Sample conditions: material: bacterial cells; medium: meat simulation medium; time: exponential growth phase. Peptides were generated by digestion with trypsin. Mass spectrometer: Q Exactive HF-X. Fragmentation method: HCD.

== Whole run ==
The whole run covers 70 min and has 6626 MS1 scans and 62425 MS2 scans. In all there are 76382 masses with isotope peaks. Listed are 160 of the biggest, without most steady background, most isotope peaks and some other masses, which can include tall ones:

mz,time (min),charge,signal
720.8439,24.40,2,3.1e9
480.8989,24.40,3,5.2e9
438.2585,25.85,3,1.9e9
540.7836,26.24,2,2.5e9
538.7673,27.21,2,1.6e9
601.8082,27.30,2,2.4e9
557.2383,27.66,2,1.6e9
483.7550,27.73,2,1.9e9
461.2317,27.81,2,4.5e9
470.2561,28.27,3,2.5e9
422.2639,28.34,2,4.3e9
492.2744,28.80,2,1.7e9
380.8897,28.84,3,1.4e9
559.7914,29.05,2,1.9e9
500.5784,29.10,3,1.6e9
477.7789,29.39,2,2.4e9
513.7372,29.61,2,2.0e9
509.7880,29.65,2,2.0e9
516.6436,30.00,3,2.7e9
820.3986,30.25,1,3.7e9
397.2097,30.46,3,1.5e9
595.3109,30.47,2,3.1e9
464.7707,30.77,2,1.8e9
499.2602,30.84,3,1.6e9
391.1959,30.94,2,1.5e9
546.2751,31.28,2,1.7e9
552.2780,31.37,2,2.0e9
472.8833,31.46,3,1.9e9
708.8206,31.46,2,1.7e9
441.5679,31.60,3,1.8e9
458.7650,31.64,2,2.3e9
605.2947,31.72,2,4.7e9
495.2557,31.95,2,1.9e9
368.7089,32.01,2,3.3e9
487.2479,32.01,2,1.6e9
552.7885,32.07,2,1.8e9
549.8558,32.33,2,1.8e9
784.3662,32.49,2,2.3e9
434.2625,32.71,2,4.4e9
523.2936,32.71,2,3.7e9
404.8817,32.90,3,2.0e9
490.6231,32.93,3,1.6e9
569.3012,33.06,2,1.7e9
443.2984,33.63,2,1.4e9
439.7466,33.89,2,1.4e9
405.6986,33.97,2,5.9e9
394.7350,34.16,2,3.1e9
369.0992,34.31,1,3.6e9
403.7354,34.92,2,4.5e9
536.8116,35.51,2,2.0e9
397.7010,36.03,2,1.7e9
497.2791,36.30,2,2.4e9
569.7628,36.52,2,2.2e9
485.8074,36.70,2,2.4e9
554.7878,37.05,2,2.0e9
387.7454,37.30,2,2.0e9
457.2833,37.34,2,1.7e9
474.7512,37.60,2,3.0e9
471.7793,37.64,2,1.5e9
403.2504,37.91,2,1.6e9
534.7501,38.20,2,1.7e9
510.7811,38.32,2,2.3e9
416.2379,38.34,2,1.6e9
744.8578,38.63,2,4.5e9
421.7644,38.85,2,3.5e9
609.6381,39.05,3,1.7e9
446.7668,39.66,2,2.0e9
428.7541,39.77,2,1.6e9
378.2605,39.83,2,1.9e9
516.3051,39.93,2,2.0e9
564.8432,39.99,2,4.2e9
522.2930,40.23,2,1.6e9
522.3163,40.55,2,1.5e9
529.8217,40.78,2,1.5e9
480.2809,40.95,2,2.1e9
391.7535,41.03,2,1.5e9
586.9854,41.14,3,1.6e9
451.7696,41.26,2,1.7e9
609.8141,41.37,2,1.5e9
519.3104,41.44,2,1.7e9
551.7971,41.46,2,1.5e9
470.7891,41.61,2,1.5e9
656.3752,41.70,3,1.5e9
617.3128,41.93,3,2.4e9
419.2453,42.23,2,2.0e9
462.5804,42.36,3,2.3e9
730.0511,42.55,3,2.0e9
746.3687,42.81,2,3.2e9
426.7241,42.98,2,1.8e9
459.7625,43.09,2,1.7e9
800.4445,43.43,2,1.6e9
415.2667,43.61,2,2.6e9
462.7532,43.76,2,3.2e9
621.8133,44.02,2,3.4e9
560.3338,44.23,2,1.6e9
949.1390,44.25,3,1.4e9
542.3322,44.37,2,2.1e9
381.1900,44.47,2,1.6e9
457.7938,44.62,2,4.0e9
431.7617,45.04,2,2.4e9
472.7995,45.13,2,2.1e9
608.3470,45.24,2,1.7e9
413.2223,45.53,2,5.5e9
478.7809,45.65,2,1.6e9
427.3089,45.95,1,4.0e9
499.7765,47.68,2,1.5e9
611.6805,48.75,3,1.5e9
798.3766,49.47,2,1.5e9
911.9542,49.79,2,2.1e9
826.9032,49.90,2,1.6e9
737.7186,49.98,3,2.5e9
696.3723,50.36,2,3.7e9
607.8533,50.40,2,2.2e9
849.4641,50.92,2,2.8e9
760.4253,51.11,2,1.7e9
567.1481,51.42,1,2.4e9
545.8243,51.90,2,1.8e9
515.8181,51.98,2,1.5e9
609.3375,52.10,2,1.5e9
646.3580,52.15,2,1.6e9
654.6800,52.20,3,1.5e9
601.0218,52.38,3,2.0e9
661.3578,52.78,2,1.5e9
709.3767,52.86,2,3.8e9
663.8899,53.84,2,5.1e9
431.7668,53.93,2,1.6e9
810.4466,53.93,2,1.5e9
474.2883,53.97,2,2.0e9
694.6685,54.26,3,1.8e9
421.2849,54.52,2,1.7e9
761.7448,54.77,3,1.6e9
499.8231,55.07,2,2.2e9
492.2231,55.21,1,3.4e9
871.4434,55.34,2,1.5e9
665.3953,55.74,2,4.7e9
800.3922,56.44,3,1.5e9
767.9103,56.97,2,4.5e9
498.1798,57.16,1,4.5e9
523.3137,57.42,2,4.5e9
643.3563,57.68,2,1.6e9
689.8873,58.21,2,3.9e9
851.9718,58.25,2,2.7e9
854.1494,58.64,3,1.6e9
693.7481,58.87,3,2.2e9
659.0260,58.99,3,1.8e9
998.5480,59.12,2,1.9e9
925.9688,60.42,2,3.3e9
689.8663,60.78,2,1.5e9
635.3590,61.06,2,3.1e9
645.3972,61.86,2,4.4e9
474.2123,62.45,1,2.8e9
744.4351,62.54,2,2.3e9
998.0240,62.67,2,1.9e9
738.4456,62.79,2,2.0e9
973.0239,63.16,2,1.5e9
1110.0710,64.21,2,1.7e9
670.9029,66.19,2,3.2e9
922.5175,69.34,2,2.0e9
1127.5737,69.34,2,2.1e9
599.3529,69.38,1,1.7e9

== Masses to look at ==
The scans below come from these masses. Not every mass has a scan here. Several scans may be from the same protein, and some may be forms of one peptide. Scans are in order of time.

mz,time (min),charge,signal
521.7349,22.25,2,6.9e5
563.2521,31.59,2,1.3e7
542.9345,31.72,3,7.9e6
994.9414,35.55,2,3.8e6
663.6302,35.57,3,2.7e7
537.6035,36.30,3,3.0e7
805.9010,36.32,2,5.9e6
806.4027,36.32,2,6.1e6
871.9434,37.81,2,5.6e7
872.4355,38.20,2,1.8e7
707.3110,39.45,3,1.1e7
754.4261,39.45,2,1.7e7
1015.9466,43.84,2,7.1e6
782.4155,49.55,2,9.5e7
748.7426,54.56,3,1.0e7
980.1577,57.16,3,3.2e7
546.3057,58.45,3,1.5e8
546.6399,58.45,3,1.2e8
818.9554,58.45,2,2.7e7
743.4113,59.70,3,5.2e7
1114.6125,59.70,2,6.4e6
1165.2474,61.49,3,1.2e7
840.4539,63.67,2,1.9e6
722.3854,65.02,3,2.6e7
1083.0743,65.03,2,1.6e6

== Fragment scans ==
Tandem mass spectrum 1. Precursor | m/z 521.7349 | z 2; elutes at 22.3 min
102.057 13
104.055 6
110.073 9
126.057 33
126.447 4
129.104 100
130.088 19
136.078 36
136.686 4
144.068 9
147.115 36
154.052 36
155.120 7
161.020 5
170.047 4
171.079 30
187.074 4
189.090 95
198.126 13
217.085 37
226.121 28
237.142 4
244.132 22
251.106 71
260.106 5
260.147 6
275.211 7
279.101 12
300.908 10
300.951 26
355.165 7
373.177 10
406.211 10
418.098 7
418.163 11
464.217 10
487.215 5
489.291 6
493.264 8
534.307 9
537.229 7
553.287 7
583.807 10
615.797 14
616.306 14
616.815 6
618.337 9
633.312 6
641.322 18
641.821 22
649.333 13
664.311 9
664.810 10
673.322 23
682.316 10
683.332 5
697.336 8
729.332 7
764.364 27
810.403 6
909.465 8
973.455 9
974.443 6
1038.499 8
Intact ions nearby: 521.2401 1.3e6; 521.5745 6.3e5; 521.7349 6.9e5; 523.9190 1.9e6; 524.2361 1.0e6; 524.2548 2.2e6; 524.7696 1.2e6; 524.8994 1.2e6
Best candidate: unknown

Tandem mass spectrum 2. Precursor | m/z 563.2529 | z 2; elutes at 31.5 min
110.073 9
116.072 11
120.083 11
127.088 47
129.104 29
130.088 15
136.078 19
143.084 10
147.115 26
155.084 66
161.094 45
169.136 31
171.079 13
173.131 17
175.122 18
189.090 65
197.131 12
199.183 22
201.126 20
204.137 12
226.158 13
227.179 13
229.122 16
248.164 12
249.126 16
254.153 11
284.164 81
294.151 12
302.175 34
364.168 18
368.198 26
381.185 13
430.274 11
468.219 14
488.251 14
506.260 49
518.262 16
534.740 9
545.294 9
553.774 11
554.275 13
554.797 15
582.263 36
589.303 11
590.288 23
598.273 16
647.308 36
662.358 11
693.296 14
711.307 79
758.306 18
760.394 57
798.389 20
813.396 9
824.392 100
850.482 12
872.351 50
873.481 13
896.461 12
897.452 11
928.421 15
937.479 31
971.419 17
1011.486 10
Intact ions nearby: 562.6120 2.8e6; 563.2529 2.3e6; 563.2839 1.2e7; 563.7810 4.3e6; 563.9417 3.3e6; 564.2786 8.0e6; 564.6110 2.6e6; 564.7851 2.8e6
Best candidate: GPVNC[Carbamidomethyl]SFC[Carbamidomethyl]GK
How sure: very high
Explained peaks: 155.084 = b2; 872.351 = y7; 127.088 = a2; 129.104 = y1-H2O; 147.115 = y1; 368.198 = b4; 364.168 = y3; 758.306 = y6; 971.419 = y8; 598.273 = y5; 130.088 = y1-NH3; 226.158 = a3; 204.137 = y2; 254.153 = b3; 120.083 = imm. F; 534.740 = y9^2+

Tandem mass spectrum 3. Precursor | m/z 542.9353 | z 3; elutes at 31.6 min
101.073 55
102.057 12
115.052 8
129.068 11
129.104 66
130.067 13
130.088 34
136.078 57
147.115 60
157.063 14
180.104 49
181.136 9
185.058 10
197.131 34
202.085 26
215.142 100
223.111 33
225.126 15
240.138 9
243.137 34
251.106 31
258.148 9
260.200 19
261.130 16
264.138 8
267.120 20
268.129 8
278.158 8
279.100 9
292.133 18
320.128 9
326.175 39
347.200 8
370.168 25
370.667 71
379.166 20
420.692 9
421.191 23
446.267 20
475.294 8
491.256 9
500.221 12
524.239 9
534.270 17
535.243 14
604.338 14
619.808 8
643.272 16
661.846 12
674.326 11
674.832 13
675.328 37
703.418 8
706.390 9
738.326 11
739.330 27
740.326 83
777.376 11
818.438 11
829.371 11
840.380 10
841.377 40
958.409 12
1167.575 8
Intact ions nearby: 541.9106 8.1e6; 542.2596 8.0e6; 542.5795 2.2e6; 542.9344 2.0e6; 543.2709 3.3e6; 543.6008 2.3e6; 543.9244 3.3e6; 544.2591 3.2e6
Best candidate: LM[Oxidation]QAADYDVEKAEK
How sure: very high
Explained peaks: 129.104 = y1-H2O; 147.115 = y1; 136.078 = imm. Y; 101.073 = imm. Q; 675.328 = y12-NH3^2+; 197.131 = b2-CH4SO; 130.088 = y1-NH3; 261.130 = b2; 604.338 = y5; 674.832 = y12-H2O^2+; 102.057 = imm. E; 818.438 = y7; 491.256 = y8^2+; 258.148 = y2-H2O; 347.200 = y3; 619.808 = y11^2+; 475.294 = y4; 1167.575 = y10

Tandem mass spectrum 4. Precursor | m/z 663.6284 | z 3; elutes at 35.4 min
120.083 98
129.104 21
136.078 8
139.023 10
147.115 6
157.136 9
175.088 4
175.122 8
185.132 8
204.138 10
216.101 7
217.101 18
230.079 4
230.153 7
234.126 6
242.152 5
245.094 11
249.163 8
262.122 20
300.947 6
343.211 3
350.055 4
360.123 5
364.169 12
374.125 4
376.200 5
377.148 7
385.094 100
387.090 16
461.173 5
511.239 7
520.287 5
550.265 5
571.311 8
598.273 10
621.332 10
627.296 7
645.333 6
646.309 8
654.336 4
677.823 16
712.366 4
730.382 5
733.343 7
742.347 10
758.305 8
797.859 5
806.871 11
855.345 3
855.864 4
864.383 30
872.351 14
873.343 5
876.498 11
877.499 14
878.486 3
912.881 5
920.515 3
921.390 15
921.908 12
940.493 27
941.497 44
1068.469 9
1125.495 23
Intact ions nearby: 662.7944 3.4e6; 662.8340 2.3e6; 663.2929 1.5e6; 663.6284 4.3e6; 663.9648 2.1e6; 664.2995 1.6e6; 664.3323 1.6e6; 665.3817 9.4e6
Compared with scan 2, the neutral mass is about 863.37 Da heavier. The peaks in common include that scan's y1, y2, y3, y5, y6 and y7.
Best candidate: FNDEETKGPVNC[Carbamidomethyl]SFC[Carbamidomethyl]GK
How sure: very high
Explained peaks: 120.083 = imm. F; 864.383 = b7; 1125.495 = y10; 129.104 = y1-H2O; 262.122 = b2; 677.823 = y12^2+; 872.351 = y7; 364.169 = y3; 245.094 = b2-NH3; 806.871 = y14^2+; 204.138 = y2; 598.273 = y5; 742.347 = y13^2+; 1068.469 = y9; 758.305 = y6; 377.148 = b3; 511.239 = y4; 230.153 = int. TK; 627.296 = y11^2+; 733.343 = y13-H2O^2+; 234.126 = a2; 147.115 = y1; 797.859 = y14-H2O^2+; 360.123 = b3-NH3; 550.265 = b10-H2O^2+; 912.881 = b16-H2O^2+; 230.079 = int. ND; 855.864 = y15-NH3^2+; 374.125 = int. DEE

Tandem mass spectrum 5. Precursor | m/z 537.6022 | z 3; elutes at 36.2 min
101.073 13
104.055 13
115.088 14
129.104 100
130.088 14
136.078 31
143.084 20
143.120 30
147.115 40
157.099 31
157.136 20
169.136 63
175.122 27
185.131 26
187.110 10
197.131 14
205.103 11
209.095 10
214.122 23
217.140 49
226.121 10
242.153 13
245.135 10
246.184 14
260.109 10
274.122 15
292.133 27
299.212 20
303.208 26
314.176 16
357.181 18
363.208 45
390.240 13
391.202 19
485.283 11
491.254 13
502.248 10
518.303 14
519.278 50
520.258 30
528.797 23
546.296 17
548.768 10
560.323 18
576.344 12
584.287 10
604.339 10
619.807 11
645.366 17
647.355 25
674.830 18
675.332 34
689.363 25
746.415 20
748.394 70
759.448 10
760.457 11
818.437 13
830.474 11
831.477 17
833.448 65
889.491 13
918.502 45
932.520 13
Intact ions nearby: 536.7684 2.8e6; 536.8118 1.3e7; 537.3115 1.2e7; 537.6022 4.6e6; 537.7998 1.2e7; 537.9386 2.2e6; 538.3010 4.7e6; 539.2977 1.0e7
Against scan 3, this peptide measures about 16.00 Da lighter. The peaks in common include that scan's y1, y5, y7, y8^2+ and y11^2+. Moved by the same mass: that scan's b2 to 245.135.
Best candidate: LMQAADYDVEKAEK
How sure: very high
Explained peaks: 129.104 = y1-H2O; 217.140 = a2; 147.115 = y1; 136.078 = imm. Y; 674.830 = y12-H2O^2+; 130.088 = y1-NH3; 491.254 = y8^2+; 818.437 = y7; 104.055 = imm. M; 101.073 = imm. Q; 619.807 = y11^2+; 584.287 = y10^2+; 548.768 = y9^2+; 245.135 = b2; 604.339 = y5

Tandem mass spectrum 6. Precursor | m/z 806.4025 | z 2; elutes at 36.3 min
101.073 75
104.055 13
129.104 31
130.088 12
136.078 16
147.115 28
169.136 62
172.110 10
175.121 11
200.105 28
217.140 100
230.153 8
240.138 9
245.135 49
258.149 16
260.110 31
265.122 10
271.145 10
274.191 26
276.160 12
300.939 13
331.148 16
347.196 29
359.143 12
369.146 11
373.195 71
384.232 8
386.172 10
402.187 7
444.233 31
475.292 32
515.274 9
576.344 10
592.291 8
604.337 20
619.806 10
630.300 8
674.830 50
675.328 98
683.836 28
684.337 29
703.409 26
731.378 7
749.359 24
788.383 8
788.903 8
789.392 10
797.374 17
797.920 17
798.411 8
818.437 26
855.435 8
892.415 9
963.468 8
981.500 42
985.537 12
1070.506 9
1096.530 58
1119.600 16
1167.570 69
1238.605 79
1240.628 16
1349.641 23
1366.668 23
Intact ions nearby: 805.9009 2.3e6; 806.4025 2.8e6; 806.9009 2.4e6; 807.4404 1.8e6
Best candidate: LMQAADYDVEKAEK at M+1
How sure: very high
Explained peaks: 217.140 = a2; 675.328 = y12-NH3^2+; 1238.605 = y11; 101.073 = imm. Q; 373.195 = b3; 1167.570 = y10; 1096.530 = y9; 674.830 = y12-H2O^2+; 245.135 = b2; 981.500 = y8; 475.292 = y4; 260.110 = int. MQ; 444.233 = b4; 129.104 = y1-H2O; 684.337 = y12^2+ isotope; 347.196 = y3; 200.105 = int. QA; 683.836 = y12^2+; 147.115 = y1; 818.437 = y7; 703.409 = y6; 749.359 = y13^2+; 1366.668 = y12; 1349.641 = y12-NH3; 604.337 = y5; 258.149 = y2-H2O; 136.078 = imm. Y; 331.148 = int. MQA; 104.055 = imm. M; 130.088 = y1-NH3; 276.160 = y2; 172.110 = int. QA-CO; 619.806 = y11^2+; 386.172 = int. QAAD; 271.145 = int. QAA; 515.274 = b5; 630.300 = b6; 402.187 = int. MQAA

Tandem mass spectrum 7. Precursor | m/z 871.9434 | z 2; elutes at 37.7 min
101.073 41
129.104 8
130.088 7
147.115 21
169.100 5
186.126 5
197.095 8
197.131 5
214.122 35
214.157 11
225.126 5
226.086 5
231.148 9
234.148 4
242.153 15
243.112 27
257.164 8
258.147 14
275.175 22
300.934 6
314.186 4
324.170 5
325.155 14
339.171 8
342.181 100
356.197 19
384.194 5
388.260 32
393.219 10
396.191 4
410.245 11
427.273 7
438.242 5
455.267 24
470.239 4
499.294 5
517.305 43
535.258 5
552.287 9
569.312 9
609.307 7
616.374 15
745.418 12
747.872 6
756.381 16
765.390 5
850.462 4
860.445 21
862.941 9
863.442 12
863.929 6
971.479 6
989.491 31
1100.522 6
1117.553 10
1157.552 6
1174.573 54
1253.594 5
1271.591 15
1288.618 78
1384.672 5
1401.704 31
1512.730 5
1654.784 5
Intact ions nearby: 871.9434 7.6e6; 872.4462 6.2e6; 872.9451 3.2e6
Best candidate: VNQLNGQEDEVELQK
How sure: very high
Explained peaks: 342.181 = b3; 1288.618 = y11; 1174.573 = y10; 517.305 = y4; 101.073 = imm. Q; 214.122 = b2; 388.260 = y3; 989.491 = y8; 1401.704 = y12; 243.112 = int. NQ; 455.267 = b4; 275.175 = y2; 860.445 = y7; 147.115 = y1; 356.197 = int. NQL; 756.381 = y13-H2O^2+; 616.374 = y5; 1271.591 = y11-NH3; 242.153 = int. QL; 258.147 = y2-NH3; 325.155 = b3-NH3; 745.418 = y6; 863.442 = prec-H2O^2+ isotope; 214.157 = int. QL-CO; 1117.553 = y9; 569.312 = b5; 862.941 = prec-H2O^2+; 552.287 = b5-NH3; 257.164 = y2-H2O; 129.104 = y1-H2O; 197.095 = b2-NH3; 609.307 = b6-NH3; 130.088 = y1-NH3; 427.273 = a4; 1157.552 = y10-NH3; 971.479 = y8-H2O; 1100.522 = y9-NH3; 499.294 = y4-H2O; 438.242 = b4-NH3; 186.126 = a2; 765.390 = y13^2+; 1512.730 = y13-NH3; 1384.672 = y12-NH3; 324.170 = b3-H2O; 470.239 = int. NQLN; 314.186 = a3

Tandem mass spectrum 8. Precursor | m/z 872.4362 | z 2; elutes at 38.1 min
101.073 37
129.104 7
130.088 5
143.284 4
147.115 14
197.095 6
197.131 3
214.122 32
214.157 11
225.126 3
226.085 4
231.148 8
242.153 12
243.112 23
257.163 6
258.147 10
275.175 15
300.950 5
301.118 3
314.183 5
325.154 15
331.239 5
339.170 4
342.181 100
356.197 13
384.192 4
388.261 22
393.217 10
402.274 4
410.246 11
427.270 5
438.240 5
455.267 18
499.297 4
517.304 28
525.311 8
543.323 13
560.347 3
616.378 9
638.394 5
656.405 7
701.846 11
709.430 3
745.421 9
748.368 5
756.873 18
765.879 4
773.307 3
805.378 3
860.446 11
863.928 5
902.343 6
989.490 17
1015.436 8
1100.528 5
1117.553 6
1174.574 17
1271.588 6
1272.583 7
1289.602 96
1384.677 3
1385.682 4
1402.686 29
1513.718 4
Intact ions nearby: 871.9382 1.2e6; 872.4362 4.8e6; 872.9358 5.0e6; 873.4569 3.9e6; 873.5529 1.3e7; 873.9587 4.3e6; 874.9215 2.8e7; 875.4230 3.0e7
Relative to scan 7, the neutral mass is about 0.99 Da heavier. Shared peaks include that scan's y3, y4, y5, y6, y7, y8, y9 and y10. Shifted by that mass, divided by the ion's charge: scan 7's y11 to 1289.602, y12 to 1402.686, y13^2+ to 765.879.
Best candidate: VNQLN[Deamidated]GQEDEVELQK
How sure: very high
Explained peaks: 342.181 = b3; 1289.602 = y11; 101.073 = imm. Q; 214.122 = b2; 1402.686 = y12; 517.304 = y4; 243.112 = int. NQ; 388.261 = y3; 455.267 = b4; 756.873 = y13-H2O^2+; 1174.574 = y10; 989.490 = y8; 325.154 = b3-NH3; 275.175 = y2; 147.115 = y1; 356.197 = int. NQL; 242.153 = int. QL; 860.446 = y7; 214.157 = int. QL-CO; 701.846 = y12^2+; 258.147 = y2-NH3; 616.378 = y5; 745.421 = y6; 1272.583 = y11-NH3; 129.104 = y1-H2O; 1271.588 = y11-H2O; 1117.553 = y9; 257.163 = y2-H2O; 197.095 = b2-NH3; 438.240 = b4-NH3; 314.183 = a3; 427.270 = a4; 863.928 = prec-NH3^2+; 1100.528 = y9-NH3; 130.088 = y1-NH3; 1513.718 = y13-NH3; 765.879 = y13^2+; 499.297 = y4-H2O; 1385.682 = y12-H2O isotope; 1384.677 = y12-H2O; 301.118 = int. N[Deamidated]GQ

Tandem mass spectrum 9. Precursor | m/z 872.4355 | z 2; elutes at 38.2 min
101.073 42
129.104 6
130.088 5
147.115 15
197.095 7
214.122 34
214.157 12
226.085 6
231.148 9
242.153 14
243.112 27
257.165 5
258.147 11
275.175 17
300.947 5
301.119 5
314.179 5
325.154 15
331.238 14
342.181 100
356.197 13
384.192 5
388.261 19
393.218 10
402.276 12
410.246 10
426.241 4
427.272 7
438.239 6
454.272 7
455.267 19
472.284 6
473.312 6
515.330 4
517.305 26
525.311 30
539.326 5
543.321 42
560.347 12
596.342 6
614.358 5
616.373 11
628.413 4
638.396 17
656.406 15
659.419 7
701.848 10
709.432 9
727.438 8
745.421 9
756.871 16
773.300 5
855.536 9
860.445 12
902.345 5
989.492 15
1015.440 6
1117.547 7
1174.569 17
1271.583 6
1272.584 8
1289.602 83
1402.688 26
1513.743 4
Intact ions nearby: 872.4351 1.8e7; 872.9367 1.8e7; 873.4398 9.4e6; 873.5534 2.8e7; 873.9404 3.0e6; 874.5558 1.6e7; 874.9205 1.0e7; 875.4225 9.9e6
Same precursor as scan 8 and at about the same time. Shared peaks include that scan's y6, y7, y8, y9, y10, y11, y12 and y12^2+.
Best candidate: VNQLN[Deamidated]GQEDEVELQK
How sure: very high
Explained peaks: 342.181 = b3; 1289.602 = y11; 101.073 = imm. Q; 214.122 = b2; 243.112 = int. NQ; 1402.688 = y12; 517.305 = y4; 455.267 = b4; 388.261 = y3; 275.175 = y2; 1174.569 = y10; 756.871 = y13-H2O^2+; 147.115 = y1; 325.154 = b3-NH3; 989.492 = y8; 242.153 = int. QL; 356.197 = int. NQL; 214.157 = int. QL-CO; 860.445 = y7; 258.147 = y2-NH3; 616.373 = y5; 701.848 = y12^2+; 745.421 = y6; 1272.584 = y11-NH3; 1117.547 = y9; 427.272 = a4; 197.095 = b2-NH3; 1271.583 = y11-H2O; 129.104 = y1-H2O; 438.239 = b4-NH3; 301.119 = int. N[Deamidated]GQ; 257.165 = y2-H2O; 130.088 = y1-NH3

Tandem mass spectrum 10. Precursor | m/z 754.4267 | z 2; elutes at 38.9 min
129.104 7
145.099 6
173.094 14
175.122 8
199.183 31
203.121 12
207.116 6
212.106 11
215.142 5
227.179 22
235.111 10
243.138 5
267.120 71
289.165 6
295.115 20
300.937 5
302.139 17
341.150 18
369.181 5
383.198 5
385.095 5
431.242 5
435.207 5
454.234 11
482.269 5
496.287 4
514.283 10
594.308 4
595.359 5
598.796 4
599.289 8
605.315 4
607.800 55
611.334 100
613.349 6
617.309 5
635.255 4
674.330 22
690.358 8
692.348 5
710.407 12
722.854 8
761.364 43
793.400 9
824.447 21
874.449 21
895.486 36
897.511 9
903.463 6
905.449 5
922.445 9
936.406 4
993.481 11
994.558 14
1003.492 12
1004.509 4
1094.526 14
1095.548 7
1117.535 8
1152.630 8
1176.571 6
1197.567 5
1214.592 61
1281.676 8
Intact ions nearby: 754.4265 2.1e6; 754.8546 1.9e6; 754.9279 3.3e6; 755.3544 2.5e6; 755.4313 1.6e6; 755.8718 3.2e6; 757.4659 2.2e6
Best candidate: ILEGTVANVPPQGGR
How sure: very high
Explained peaks: 611.334 = y6; 895.486 = y9; 199.183 = a2; 227.179 = b2; 824.447 = y8; 994.558 = b10; 710.407 = y7; 514.283 = y5; 897.511 = b9; 1152.630 = y12; 175.122 = y1; 1281.676 = y13; 289.165 = y3; 595.359 = b6-H2O; 496.287 = b5-H2O; 594.308 = y6-NH3
Looks chimeric with: M[Oxidation]FPNELSGGEQQR [z=2] - 295.115 = b2; 431.242 = y3; 617.309 = y5; 635.255 = b5; 674.330 = y6; 761.364 = y7; 874.449 = y8; 1003.492 = y9; 1117.535 = y10; 1214.592 = y11

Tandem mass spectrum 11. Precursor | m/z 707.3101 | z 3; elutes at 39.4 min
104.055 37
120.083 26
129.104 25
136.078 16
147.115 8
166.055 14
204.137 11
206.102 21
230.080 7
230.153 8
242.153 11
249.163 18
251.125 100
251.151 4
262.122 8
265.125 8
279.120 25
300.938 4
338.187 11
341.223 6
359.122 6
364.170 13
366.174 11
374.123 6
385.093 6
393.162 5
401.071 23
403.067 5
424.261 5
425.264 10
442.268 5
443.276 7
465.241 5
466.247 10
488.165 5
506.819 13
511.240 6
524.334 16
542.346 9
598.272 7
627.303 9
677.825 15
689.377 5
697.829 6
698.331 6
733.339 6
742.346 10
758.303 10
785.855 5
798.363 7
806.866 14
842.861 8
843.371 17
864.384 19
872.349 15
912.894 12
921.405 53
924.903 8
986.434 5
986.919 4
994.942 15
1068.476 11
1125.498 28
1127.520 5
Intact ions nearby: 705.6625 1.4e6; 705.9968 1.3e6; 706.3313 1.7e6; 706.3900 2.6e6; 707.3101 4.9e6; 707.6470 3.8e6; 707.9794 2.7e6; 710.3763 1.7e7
Against scan 4, the neutral mass is about 131.05 Da heavier. Recurring here: that scan's y6, y7, y9, y10, y11^2+, y12^2+, y13^2+ and y14^2+. Shifted by that mass: scan 4's b2 to 393.162 (b3 here).
Best candidate: MFNDEETKGPVNC[Carbamidomethyl]SFC[Carbamidomethyl]GK
How sure: very high
Explained peaks: 251.125 = a2; 921.405 = y16^2+; 104.055 = imm. M; 1125.498 = y10; 120.083 = imm. F; 279.120 = b2; 129.104 = y1-H2O; 864.384 = y15^2+; 994.942 = y17^2+; 872.349 = y7; 677.825 = y12^2+; 806.866 = y14^2+; 364.170 = y3; 912.894 = y16-NH3^2+; 1068.476 = y9; 204.137 = y2; 742.346 = y13^2+; 758.303 = y6; 627.303 = y11^2+; 230.153 = int. TK; 147.115 = y1; 262.122 = int. FN; 798.363 = y14-NH3^2+; 598.272 = y5; 230.080 = int. ND; 359.122 = int. NDE; 733.339 = y13-H2O^2+; 511.240 = y4; 374.123 = int. DEE; 986.434 = y17-NH3^2+; 488.165 = int. NDEE; 393.162 = b3

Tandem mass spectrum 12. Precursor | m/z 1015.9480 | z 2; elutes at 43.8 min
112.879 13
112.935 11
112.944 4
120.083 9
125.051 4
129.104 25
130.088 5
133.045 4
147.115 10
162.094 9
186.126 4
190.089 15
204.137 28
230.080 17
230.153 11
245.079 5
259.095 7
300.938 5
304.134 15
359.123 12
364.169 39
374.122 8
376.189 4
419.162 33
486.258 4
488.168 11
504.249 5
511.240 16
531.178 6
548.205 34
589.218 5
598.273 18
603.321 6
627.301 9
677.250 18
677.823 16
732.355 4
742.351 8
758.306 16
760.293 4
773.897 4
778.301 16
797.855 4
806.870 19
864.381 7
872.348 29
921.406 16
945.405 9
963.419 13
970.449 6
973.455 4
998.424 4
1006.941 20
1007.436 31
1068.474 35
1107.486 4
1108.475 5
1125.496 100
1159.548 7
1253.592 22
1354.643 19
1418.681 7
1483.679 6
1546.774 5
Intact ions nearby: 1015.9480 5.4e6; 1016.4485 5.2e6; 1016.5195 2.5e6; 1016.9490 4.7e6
Compared with scan 4, the neutral mass is about 42.02 Da heavier. Recurring here: that scan's y6, y7, y9, y10, y11^2+, y12^2+, y13^2+ and y14^2+. Moved by the same mass: that scan's b2 to 304.134, b3 to 419.162.
Best candidate: [Acetyl]-FNDEETKGPVNC[Carbamidomethyl]SFC[Carbamidomethyl]GK
How sure: very high
Explained peaks: 1125.496 = y10; 364.169 = y3; 1068.474 = y9; 548.205 = b4; 419.162 = b3; 1007.436 = prec-NH3^2+; 872.348 = y7; 204.137 = y2; 129.104 = y1-H2O; 1253.592 = y11; 1006.941 = prec-H2O^2+; 806.870 = y14^2+; 1354.643 = y12; 677.250 = b5; 598.273 = y5; 230.080 = int. ND; 511.240 = y4; 921.406 = y16^2+; 758.306 = y6; 778.301 = b6; 677.823 = y12^2+; 304.134 = b2; 190.089 = b1; 963.419 = b8; 359.123 = int. NDE; 230.153 = int. TK; 488.168 = int. NDEE; 147.115 = y1; 627.301 = y11^2+; 162.094 = a1; 120.083 = imm. F; 945.405 = b8-H2O; 742.351 = y13^2+; 374.122 = int. DEE; 259.095 = int. EE; 864.381 = y15^2+; 1159.548 = b10; 1483.679 = y13; 531.178 = b4-NH3; 1108.475 = y10-NH3; 245.079 = int. DE; 130.088 = y1-NH3; 760.293 = b6-H2O; 1107.486 = y10-H2O; 133.045 = imm. C(cam); 186.126 = y2-H2O

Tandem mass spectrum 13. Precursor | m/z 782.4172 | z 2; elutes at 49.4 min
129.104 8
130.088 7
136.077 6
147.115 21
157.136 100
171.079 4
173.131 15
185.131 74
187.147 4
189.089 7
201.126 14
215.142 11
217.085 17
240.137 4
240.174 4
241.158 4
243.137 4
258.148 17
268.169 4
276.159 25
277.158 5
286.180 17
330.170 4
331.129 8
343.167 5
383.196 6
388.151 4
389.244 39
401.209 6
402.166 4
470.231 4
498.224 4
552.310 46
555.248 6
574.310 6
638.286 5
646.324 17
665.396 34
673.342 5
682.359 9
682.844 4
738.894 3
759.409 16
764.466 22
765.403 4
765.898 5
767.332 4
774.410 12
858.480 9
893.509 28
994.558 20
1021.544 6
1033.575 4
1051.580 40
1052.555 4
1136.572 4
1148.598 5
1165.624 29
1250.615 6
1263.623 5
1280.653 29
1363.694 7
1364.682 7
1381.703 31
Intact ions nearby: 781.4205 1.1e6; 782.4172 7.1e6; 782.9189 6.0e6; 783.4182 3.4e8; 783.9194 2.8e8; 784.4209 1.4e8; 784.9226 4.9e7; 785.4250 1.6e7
Best candidate: SILNDYVIGQDQAK
How sure: very high
Explained peaks: 147.115 = y1; 646.324 = y6; 759.409 = y7; 173.131 = a2; 201.126 = b2; 682.359 = y12^2+; 858.480 = y8; 129.104 = y1-H2O; 1363.694 = y12; 130.088 = y1-NH3; 136.077 = imm. Y; 1250.615 = y11; 1021.544 = y9; 673.342 = y12-H2O^2+; 1136.572 = y10; 738.894 = y13^2+

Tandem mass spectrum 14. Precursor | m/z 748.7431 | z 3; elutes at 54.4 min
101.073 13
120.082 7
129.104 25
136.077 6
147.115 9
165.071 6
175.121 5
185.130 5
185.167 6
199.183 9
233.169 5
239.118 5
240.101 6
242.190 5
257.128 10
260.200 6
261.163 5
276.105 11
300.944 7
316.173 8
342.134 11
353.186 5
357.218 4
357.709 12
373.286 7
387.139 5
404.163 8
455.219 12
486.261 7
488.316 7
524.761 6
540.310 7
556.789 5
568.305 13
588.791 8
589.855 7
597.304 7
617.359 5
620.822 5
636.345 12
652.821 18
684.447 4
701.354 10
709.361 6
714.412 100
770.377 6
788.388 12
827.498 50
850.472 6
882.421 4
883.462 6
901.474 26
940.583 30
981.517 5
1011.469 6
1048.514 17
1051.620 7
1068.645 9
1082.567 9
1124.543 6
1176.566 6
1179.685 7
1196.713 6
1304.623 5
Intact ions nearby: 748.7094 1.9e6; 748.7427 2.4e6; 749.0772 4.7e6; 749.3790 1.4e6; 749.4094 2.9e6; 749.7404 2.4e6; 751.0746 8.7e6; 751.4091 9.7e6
Best candidate: KIDESQSLM[Oxidation]QQIIPEDLLK
How sure: very high
Explained peaks: 714.412 = y6; 827.498 = y7; 940.583 = y8; 901.474 = b8; 129.104 = y1-H2O; 652.821 = b11^2+; 1048.514 = b9; 568.305 = int. PEDLL; 101.073 = imm. Q; 357.709 = y6^2+; 455.219 = int. IPED; 788.388 = b7; 276.105 = int. M[Oxidation]Q; 342.134 = int. PED; 701.354 = b6; 257.128 = int. QQ; 147.115 = y1; 1068.645 = y9; 588.791 = b10^2+; 404.163 = int. M[Oxidation]QQ; 1051.620 = y9-NH3; 589.855 = y10-H2O^2+; 373.286 = y3; 1179.685 = y10-NH3; 488.316 = y4; 486.261 = b4; 709.361 = b12^2+; 770.377 = b7-H2O; 1176.566 = b10; 883.462 = b8-H2O; 1196.713 = y10; 524.761 = b9^2+; 260.200 = y2; 1304.623 = b11; 617.359 = y5; 242.190 = b2; 357.218 = b3

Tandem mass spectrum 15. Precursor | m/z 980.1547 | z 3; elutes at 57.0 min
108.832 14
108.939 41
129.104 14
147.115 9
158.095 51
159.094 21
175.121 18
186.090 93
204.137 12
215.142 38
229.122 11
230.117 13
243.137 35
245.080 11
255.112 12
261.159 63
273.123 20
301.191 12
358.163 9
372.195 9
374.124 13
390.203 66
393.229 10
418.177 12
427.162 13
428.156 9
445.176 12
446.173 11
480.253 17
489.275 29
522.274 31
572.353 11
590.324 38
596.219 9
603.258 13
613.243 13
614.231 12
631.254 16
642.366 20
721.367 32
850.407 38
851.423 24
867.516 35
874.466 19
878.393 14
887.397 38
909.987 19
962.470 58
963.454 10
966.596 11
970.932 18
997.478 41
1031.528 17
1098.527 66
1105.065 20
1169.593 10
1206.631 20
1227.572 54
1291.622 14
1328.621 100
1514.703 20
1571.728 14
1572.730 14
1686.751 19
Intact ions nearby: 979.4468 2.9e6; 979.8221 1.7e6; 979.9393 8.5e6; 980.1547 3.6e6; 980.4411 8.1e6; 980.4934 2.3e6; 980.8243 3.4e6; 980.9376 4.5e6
Best candidate: EIIDEEFNEAGYGEFLDVPKPQEIR at M+1
How sure: high
Explained peaks: 158.095 = y1-NH3; 215.142 = a2; 867.516 = y7; 243.137 = b2; 1105.065 = y19^2+; 642.366 = y5; 909.987 = y16^2+; 874.466 = y15^2+; 175.121 = y1; 1031.528 = y18^2+; 1291.622 = y22^2+; 1169.593 = y20^2+

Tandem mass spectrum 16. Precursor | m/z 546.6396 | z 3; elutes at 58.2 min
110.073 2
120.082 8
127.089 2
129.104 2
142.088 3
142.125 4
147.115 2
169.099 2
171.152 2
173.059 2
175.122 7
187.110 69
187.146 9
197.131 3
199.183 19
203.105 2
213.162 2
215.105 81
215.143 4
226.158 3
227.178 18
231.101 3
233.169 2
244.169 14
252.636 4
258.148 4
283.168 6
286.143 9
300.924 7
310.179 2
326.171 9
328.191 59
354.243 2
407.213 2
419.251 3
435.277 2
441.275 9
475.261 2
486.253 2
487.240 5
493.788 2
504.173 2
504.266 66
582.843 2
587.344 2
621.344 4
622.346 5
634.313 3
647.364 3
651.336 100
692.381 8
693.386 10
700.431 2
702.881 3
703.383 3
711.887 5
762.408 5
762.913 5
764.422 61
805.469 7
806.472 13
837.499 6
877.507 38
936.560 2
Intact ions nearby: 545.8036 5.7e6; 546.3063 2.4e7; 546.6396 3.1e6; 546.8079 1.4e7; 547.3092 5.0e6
Best candidate: LTEEDLVHILTEPK at M+1
How sure: very high
Explained peaks: 187.110 = y3^2+; 244.169 = y2; 187.146 = a2; 326.171 = b3-H2O; 837.499 = y7; 762.913 = y13^2+ isotope; 762.408 = y13^2+; 711.887 = y12^2+; 215.143 = b2; 226.158 = y2-H2O; 419.251 = y7^2+; 647.364 = y11^2+; 703.383 = y12-H2O^2+ isotope; 702.881 = y12-H2O^2+; 197.131 = b2-H2O; 700.431 = y6; 936.560 = y8; 587.344 = y5; 129.104 = y1-H2O; 582.843 = y10^2+; 147.115 = y1; 110.073 = imm. H

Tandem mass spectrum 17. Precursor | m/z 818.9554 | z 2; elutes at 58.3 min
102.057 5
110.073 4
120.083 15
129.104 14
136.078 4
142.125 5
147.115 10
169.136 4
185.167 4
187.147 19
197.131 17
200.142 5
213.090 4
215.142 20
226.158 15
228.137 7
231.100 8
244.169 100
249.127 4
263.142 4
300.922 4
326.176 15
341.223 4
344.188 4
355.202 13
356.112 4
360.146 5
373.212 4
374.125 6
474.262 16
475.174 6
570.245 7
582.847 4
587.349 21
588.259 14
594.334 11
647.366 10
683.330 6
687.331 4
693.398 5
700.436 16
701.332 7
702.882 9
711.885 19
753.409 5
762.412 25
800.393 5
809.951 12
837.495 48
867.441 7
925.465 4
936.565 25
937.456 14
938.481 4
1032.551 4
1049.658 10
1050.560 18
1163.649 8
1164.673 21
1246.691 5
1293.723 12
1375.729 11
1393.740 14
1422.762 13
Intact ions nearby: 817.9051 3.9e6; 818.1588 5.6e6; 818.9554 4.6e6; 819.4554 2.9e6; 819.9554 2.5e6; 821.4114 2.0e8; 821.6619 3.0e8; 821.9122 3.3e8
Best candidate: LTEEDLVHILTEPK
How sure: very high
Explained peaks: 244.169 = y2; 837.495 = y7; 936.565 = y8; 762.412 = y13^2+; 587.349 = y5; 1164.673 = y10; 215.142 = b2; 187.147 = a2; 711.885 = y12^2+; 1050.560 = b9; 197.131 = b2-H2O; 700.436 = y6; 474.262 = y4; 226.158 = y2-H2O; 326.176 = b3-H2O; 588.259 = b5; 1393.740 = b12; 129.104 = y1-H2O; 1422.762 = y12; 355.202 = y3-H2O; 1293.723 = y11; 809.951 = prec-H2O^2+; 1375.729 = b12-H2O; 147.115 = y1; 1049.658 = y9; 647.366 = y11^2+; 702.882 = y12-H2O^2+; 1163.649 = b10; 231.100 = int. TE; 570.245 = b5-H2O; 475.174 = int. TEED; 683.330 = b6-H2O; 374.125 = int. EED; 360.146 = int. TEE; 1246.691 = b11-H2O; 102.057 = imm. E; 753.409 = y13-H2O^2+; 356.112 = int. EED-H2O; 110.073 = imm. H; 213.090 = int. TE-H2O; 582.847 = y10^2+; 344.188 = b3; 1032.551 = b9-H2O; 373.212 = y3

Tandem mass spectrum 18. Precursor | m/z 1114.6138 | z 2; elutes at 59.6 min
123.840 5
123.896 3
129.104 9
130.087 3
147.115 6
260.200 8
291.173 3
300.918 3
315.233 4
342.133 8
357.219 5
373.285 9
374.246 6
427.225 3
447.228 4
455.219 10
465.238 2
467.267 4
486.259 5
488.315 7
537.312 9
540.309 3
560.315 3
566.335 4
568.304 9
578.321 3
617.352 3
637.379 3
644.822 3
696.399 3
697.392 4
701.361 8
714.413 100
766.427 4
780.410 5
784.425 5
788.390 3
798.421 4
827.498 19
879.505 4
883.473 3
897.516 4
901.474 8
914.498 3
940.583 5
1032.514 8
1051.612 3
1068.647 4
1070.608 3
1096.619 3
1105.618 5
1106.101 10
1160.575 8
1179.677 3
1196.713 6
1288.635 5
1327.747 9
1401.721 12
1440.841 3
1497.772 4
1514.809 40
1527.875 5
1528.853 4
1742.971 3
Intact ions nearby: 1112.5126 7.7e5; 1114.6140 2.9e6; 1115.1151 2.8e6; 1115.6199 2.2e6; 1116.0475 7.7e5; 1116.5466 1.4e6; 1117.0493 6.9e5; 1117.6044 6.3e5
Compared with scan 14, this peptide measures about 15.99 Da lighter. Shared peaks include scan 14's y2, y3, y4, y6, y7, y8, y9 and y10. Shifted by that mass, divided by the ion's charge: that scan's b9 to 1032.514, b10 to 1160.575, b11 to 1288.635, b11^2+ to 644.822, b12^2+ to 701.361.
Best candidate: KIDESQSLMQQIIPEDLLK
How sure: very high
Explained peaks: 714.413 = y6; 1514.809 = b13; 827.498 = y7; 1401.721 = b12; 1106.101 = prec-NH3^2+; 455.219 = int. IPED; 129.104 = y1-H2O; 373.285 = y3; 568.304 = int. PEDLL; 1327.747 = y11; 901.474 = b8; 342.133 = int. PED; 1032.514 = b9; 701.361 = b12^2+; 1160.575 = b10; 260.200 = y2; 488.315 = y4; 147.115 = y1; 1196.713 = y10; 357.219 = b3; 1527.875 = y13; 1288.635 = b11; 940.583 = y8; 486.259 = b4; 1497.772 = b13-NH3; 1068.647 = y9; 697.392 = y6-NH3; 644.822 = b11^2+; 1051.612 = y9-NH3; 1440.841 = y12; 1742.971 = y15; 696.399 = y6-H2O; 1179.677 = y10-NH3; 788.390 = b7; 130.087 = y1-NH3

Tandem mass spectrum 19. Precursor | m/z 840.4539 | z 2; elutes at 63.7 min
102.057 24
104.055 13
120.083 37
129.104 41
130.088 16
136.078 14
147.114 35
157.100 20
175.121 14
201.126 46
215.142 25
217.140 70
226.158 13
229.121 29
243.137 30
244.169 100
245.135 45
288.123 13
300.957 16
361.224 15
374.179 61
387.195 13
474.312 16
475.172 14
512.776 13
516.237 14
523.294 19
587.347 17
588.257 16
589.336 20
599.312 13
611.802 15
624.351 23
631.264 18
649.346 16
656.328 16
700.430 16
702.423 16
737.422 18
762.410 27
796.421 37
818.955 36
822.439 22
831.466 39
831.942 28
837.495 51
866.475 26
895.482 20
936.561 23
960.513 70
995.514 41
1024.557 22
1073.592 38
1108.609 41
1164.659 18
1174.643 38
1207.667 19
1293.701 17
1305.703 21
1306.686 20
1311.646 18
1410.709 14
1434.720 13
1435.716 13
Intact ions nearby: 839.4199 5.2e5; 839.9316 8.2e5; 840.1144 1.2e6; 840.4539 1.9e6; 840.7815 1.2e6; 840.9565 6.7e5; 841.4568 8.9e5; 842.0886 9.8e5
Compared with scan 17, the neutral mass is about 43.00 Da heavier. Recurring here: that scan's y1, y2, y5, y6, y7, y8 and y13^2+. Moved by the same mass: that scan's b3 to 387.195, b5 to 631.264.
Best candidate: [Carbamyl]-LTEEDLVHILTEPK
How sure: high
Explained peaks: 244.169 = y2; 837.495 = y7; 129.104 = a1; 147.114 = y1; 831.942 = prec-NH3^2+; 762.410 = y13^2+; 102.057 = imm. E; 936.561 = y8; 157.100 = b1; 631.264 = b5; 587.347 = y5; 130.088 = y1-NH3; 700.430 = y6; 475.172 = int. TEED; 516.237 = b4; 387.195 = b3; 226.158 = y2-H2O

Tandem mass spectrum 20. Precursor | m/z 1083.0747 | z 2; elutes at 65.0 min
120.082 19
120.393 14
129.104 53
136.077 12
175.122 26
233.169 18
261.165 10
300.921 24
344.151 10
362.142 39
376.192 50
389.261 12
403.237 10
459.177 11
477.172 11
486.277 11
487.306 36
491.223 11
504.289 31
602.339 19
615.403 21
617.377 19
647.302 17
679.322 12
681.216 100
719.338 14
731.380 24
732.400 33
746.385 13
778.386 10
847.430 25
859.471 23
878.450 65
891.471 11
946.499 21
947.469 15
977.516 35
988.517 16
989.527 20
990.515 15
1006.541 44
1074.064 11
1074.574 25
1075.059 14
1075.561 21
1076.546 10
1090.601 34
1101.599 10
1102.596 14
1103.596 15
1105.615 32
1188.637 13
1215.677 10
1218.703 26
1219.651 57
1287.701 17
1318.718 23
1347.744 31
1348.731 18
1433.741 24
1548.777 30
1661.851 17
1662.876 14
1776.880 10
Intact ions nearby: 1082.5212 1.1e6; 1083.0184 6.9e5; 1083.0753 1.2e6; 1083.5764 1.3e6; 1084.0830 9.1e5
Best candidate: KLFDLDDVELVFEDQALR
How sure: very high
Explained peaks: 878.450 = y7; 1219.651 = y10; 376.192 = int. LFD; 487.306 = y4; 977.516 = y8; 1090.601 = y9; 732.400 = b6; 504.289 = b4; 1548.777 = y13; 175.122 = y1; 847.430 = b7; 1074.574 = prec-NH3^2+; 731.380 = y6; 1433.741 = y12; 1318.718 = y11; 946.499 = b8; 617.377 = b5; 120.082 = imm. F; 602.339 = y5; 233.169 = int. LF-CO; 1287.701 = b11; 1661.851 = y14; 1188.637 = b10; 389.261 = b3; 491.223 = int. FDLD; 459.177 = int. DLDD; 1074.064 = prec-H2O^2+; 486.277 = b4-H2O; 261.165 = int. LF; 1776.880 = y15; 344.151 = int. DLD

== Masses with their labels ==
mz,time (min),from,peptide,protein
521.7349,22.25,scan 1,no label,-
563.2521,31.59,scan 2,GPVNC[Carbamidomethyl]SFC[Carbamidomethyl]GK,clpX
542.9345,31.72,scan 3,LM[Oxidation]QAADYDVEKAEK,clpX
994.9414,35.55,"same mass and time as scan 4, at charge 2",FNDEETKGPVNC[Carbamidomethyl]SFC[Carbamidomethyl]GK,clpX
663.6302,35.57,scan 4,FNDEETKGPVNC[Carbamidomethyl]SFC[Carbamidomethyl]GK,clpX
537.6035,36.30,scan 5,LMQAADYDVEKAEK,clpX
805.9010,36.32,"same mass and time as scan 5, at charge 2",LMQAADYDVEKAEK,clpX
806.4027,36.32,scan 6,LMQAADYDVEKAEK at M+1,clpX
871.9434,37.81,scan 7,VNQLNGQEDEVELQK,clpX
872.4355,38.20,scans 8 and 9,VNQLN[Deamidated]GQEDEVELQK,clpX
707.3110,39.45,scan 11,MFNDEETKGPVNC[Carbamidomethyl]SFC[Carbamidomethyl]GK,clpX
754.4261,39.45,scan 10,ILEGTVANVPPQGGR,clpX
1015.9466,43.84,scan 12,[Acetyl]-FNDEETKGPVNC[Carbamidomethyl]SFC[Carbamidomethyl]GK,clpX
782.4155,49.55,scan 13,SILNDYVIGQDQAK,clpX
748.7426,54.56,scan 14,KIDESQSLM[Oxidation]QQIIPEDLLK,clpX
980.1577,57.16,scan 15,EIIDEEFNEAGYGEFLDVPKPQEIR at M+1,clpX
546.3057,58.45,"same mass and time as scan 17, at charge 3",LTEEDLVHILTEPK,clpX
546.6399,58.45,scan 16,LTEEDLVHILTEPK at M+1,clpX
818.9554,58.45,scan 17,LTEEDLVHILTEPK,clpX
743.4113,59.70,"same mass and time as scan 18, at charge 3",KIDESQSLMQQIIPEDLLK,clpX
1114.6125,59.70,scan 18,KIDESQSLMQQIIPEDLLK,clpX
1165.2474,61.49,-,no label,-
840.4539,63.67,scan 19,[Carbamyl]-LTEEDLVHILTEPK,clpX
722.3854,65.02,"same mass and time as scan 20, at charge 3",KLFDLDDVELVFEDQALR,clpX
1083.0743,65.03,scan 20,KLFDLDDVELVFEDQALR,clpX

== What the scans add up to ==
- Scans 2, 3, 4, 5, 6, 7, 8, 9, 10, 11, 12, 13, 14, 15, 16, 17, 18, 19 and 20: 11 peptides of ATP-dependent Clp protease ATP-binding subunit ClpX (clpX, A0AAW9K002). These scans cover residues 1-18, 44-82, 96-110, 163-176, 212-226, 273-291, 311-324 and 333-350 of its 414 residues.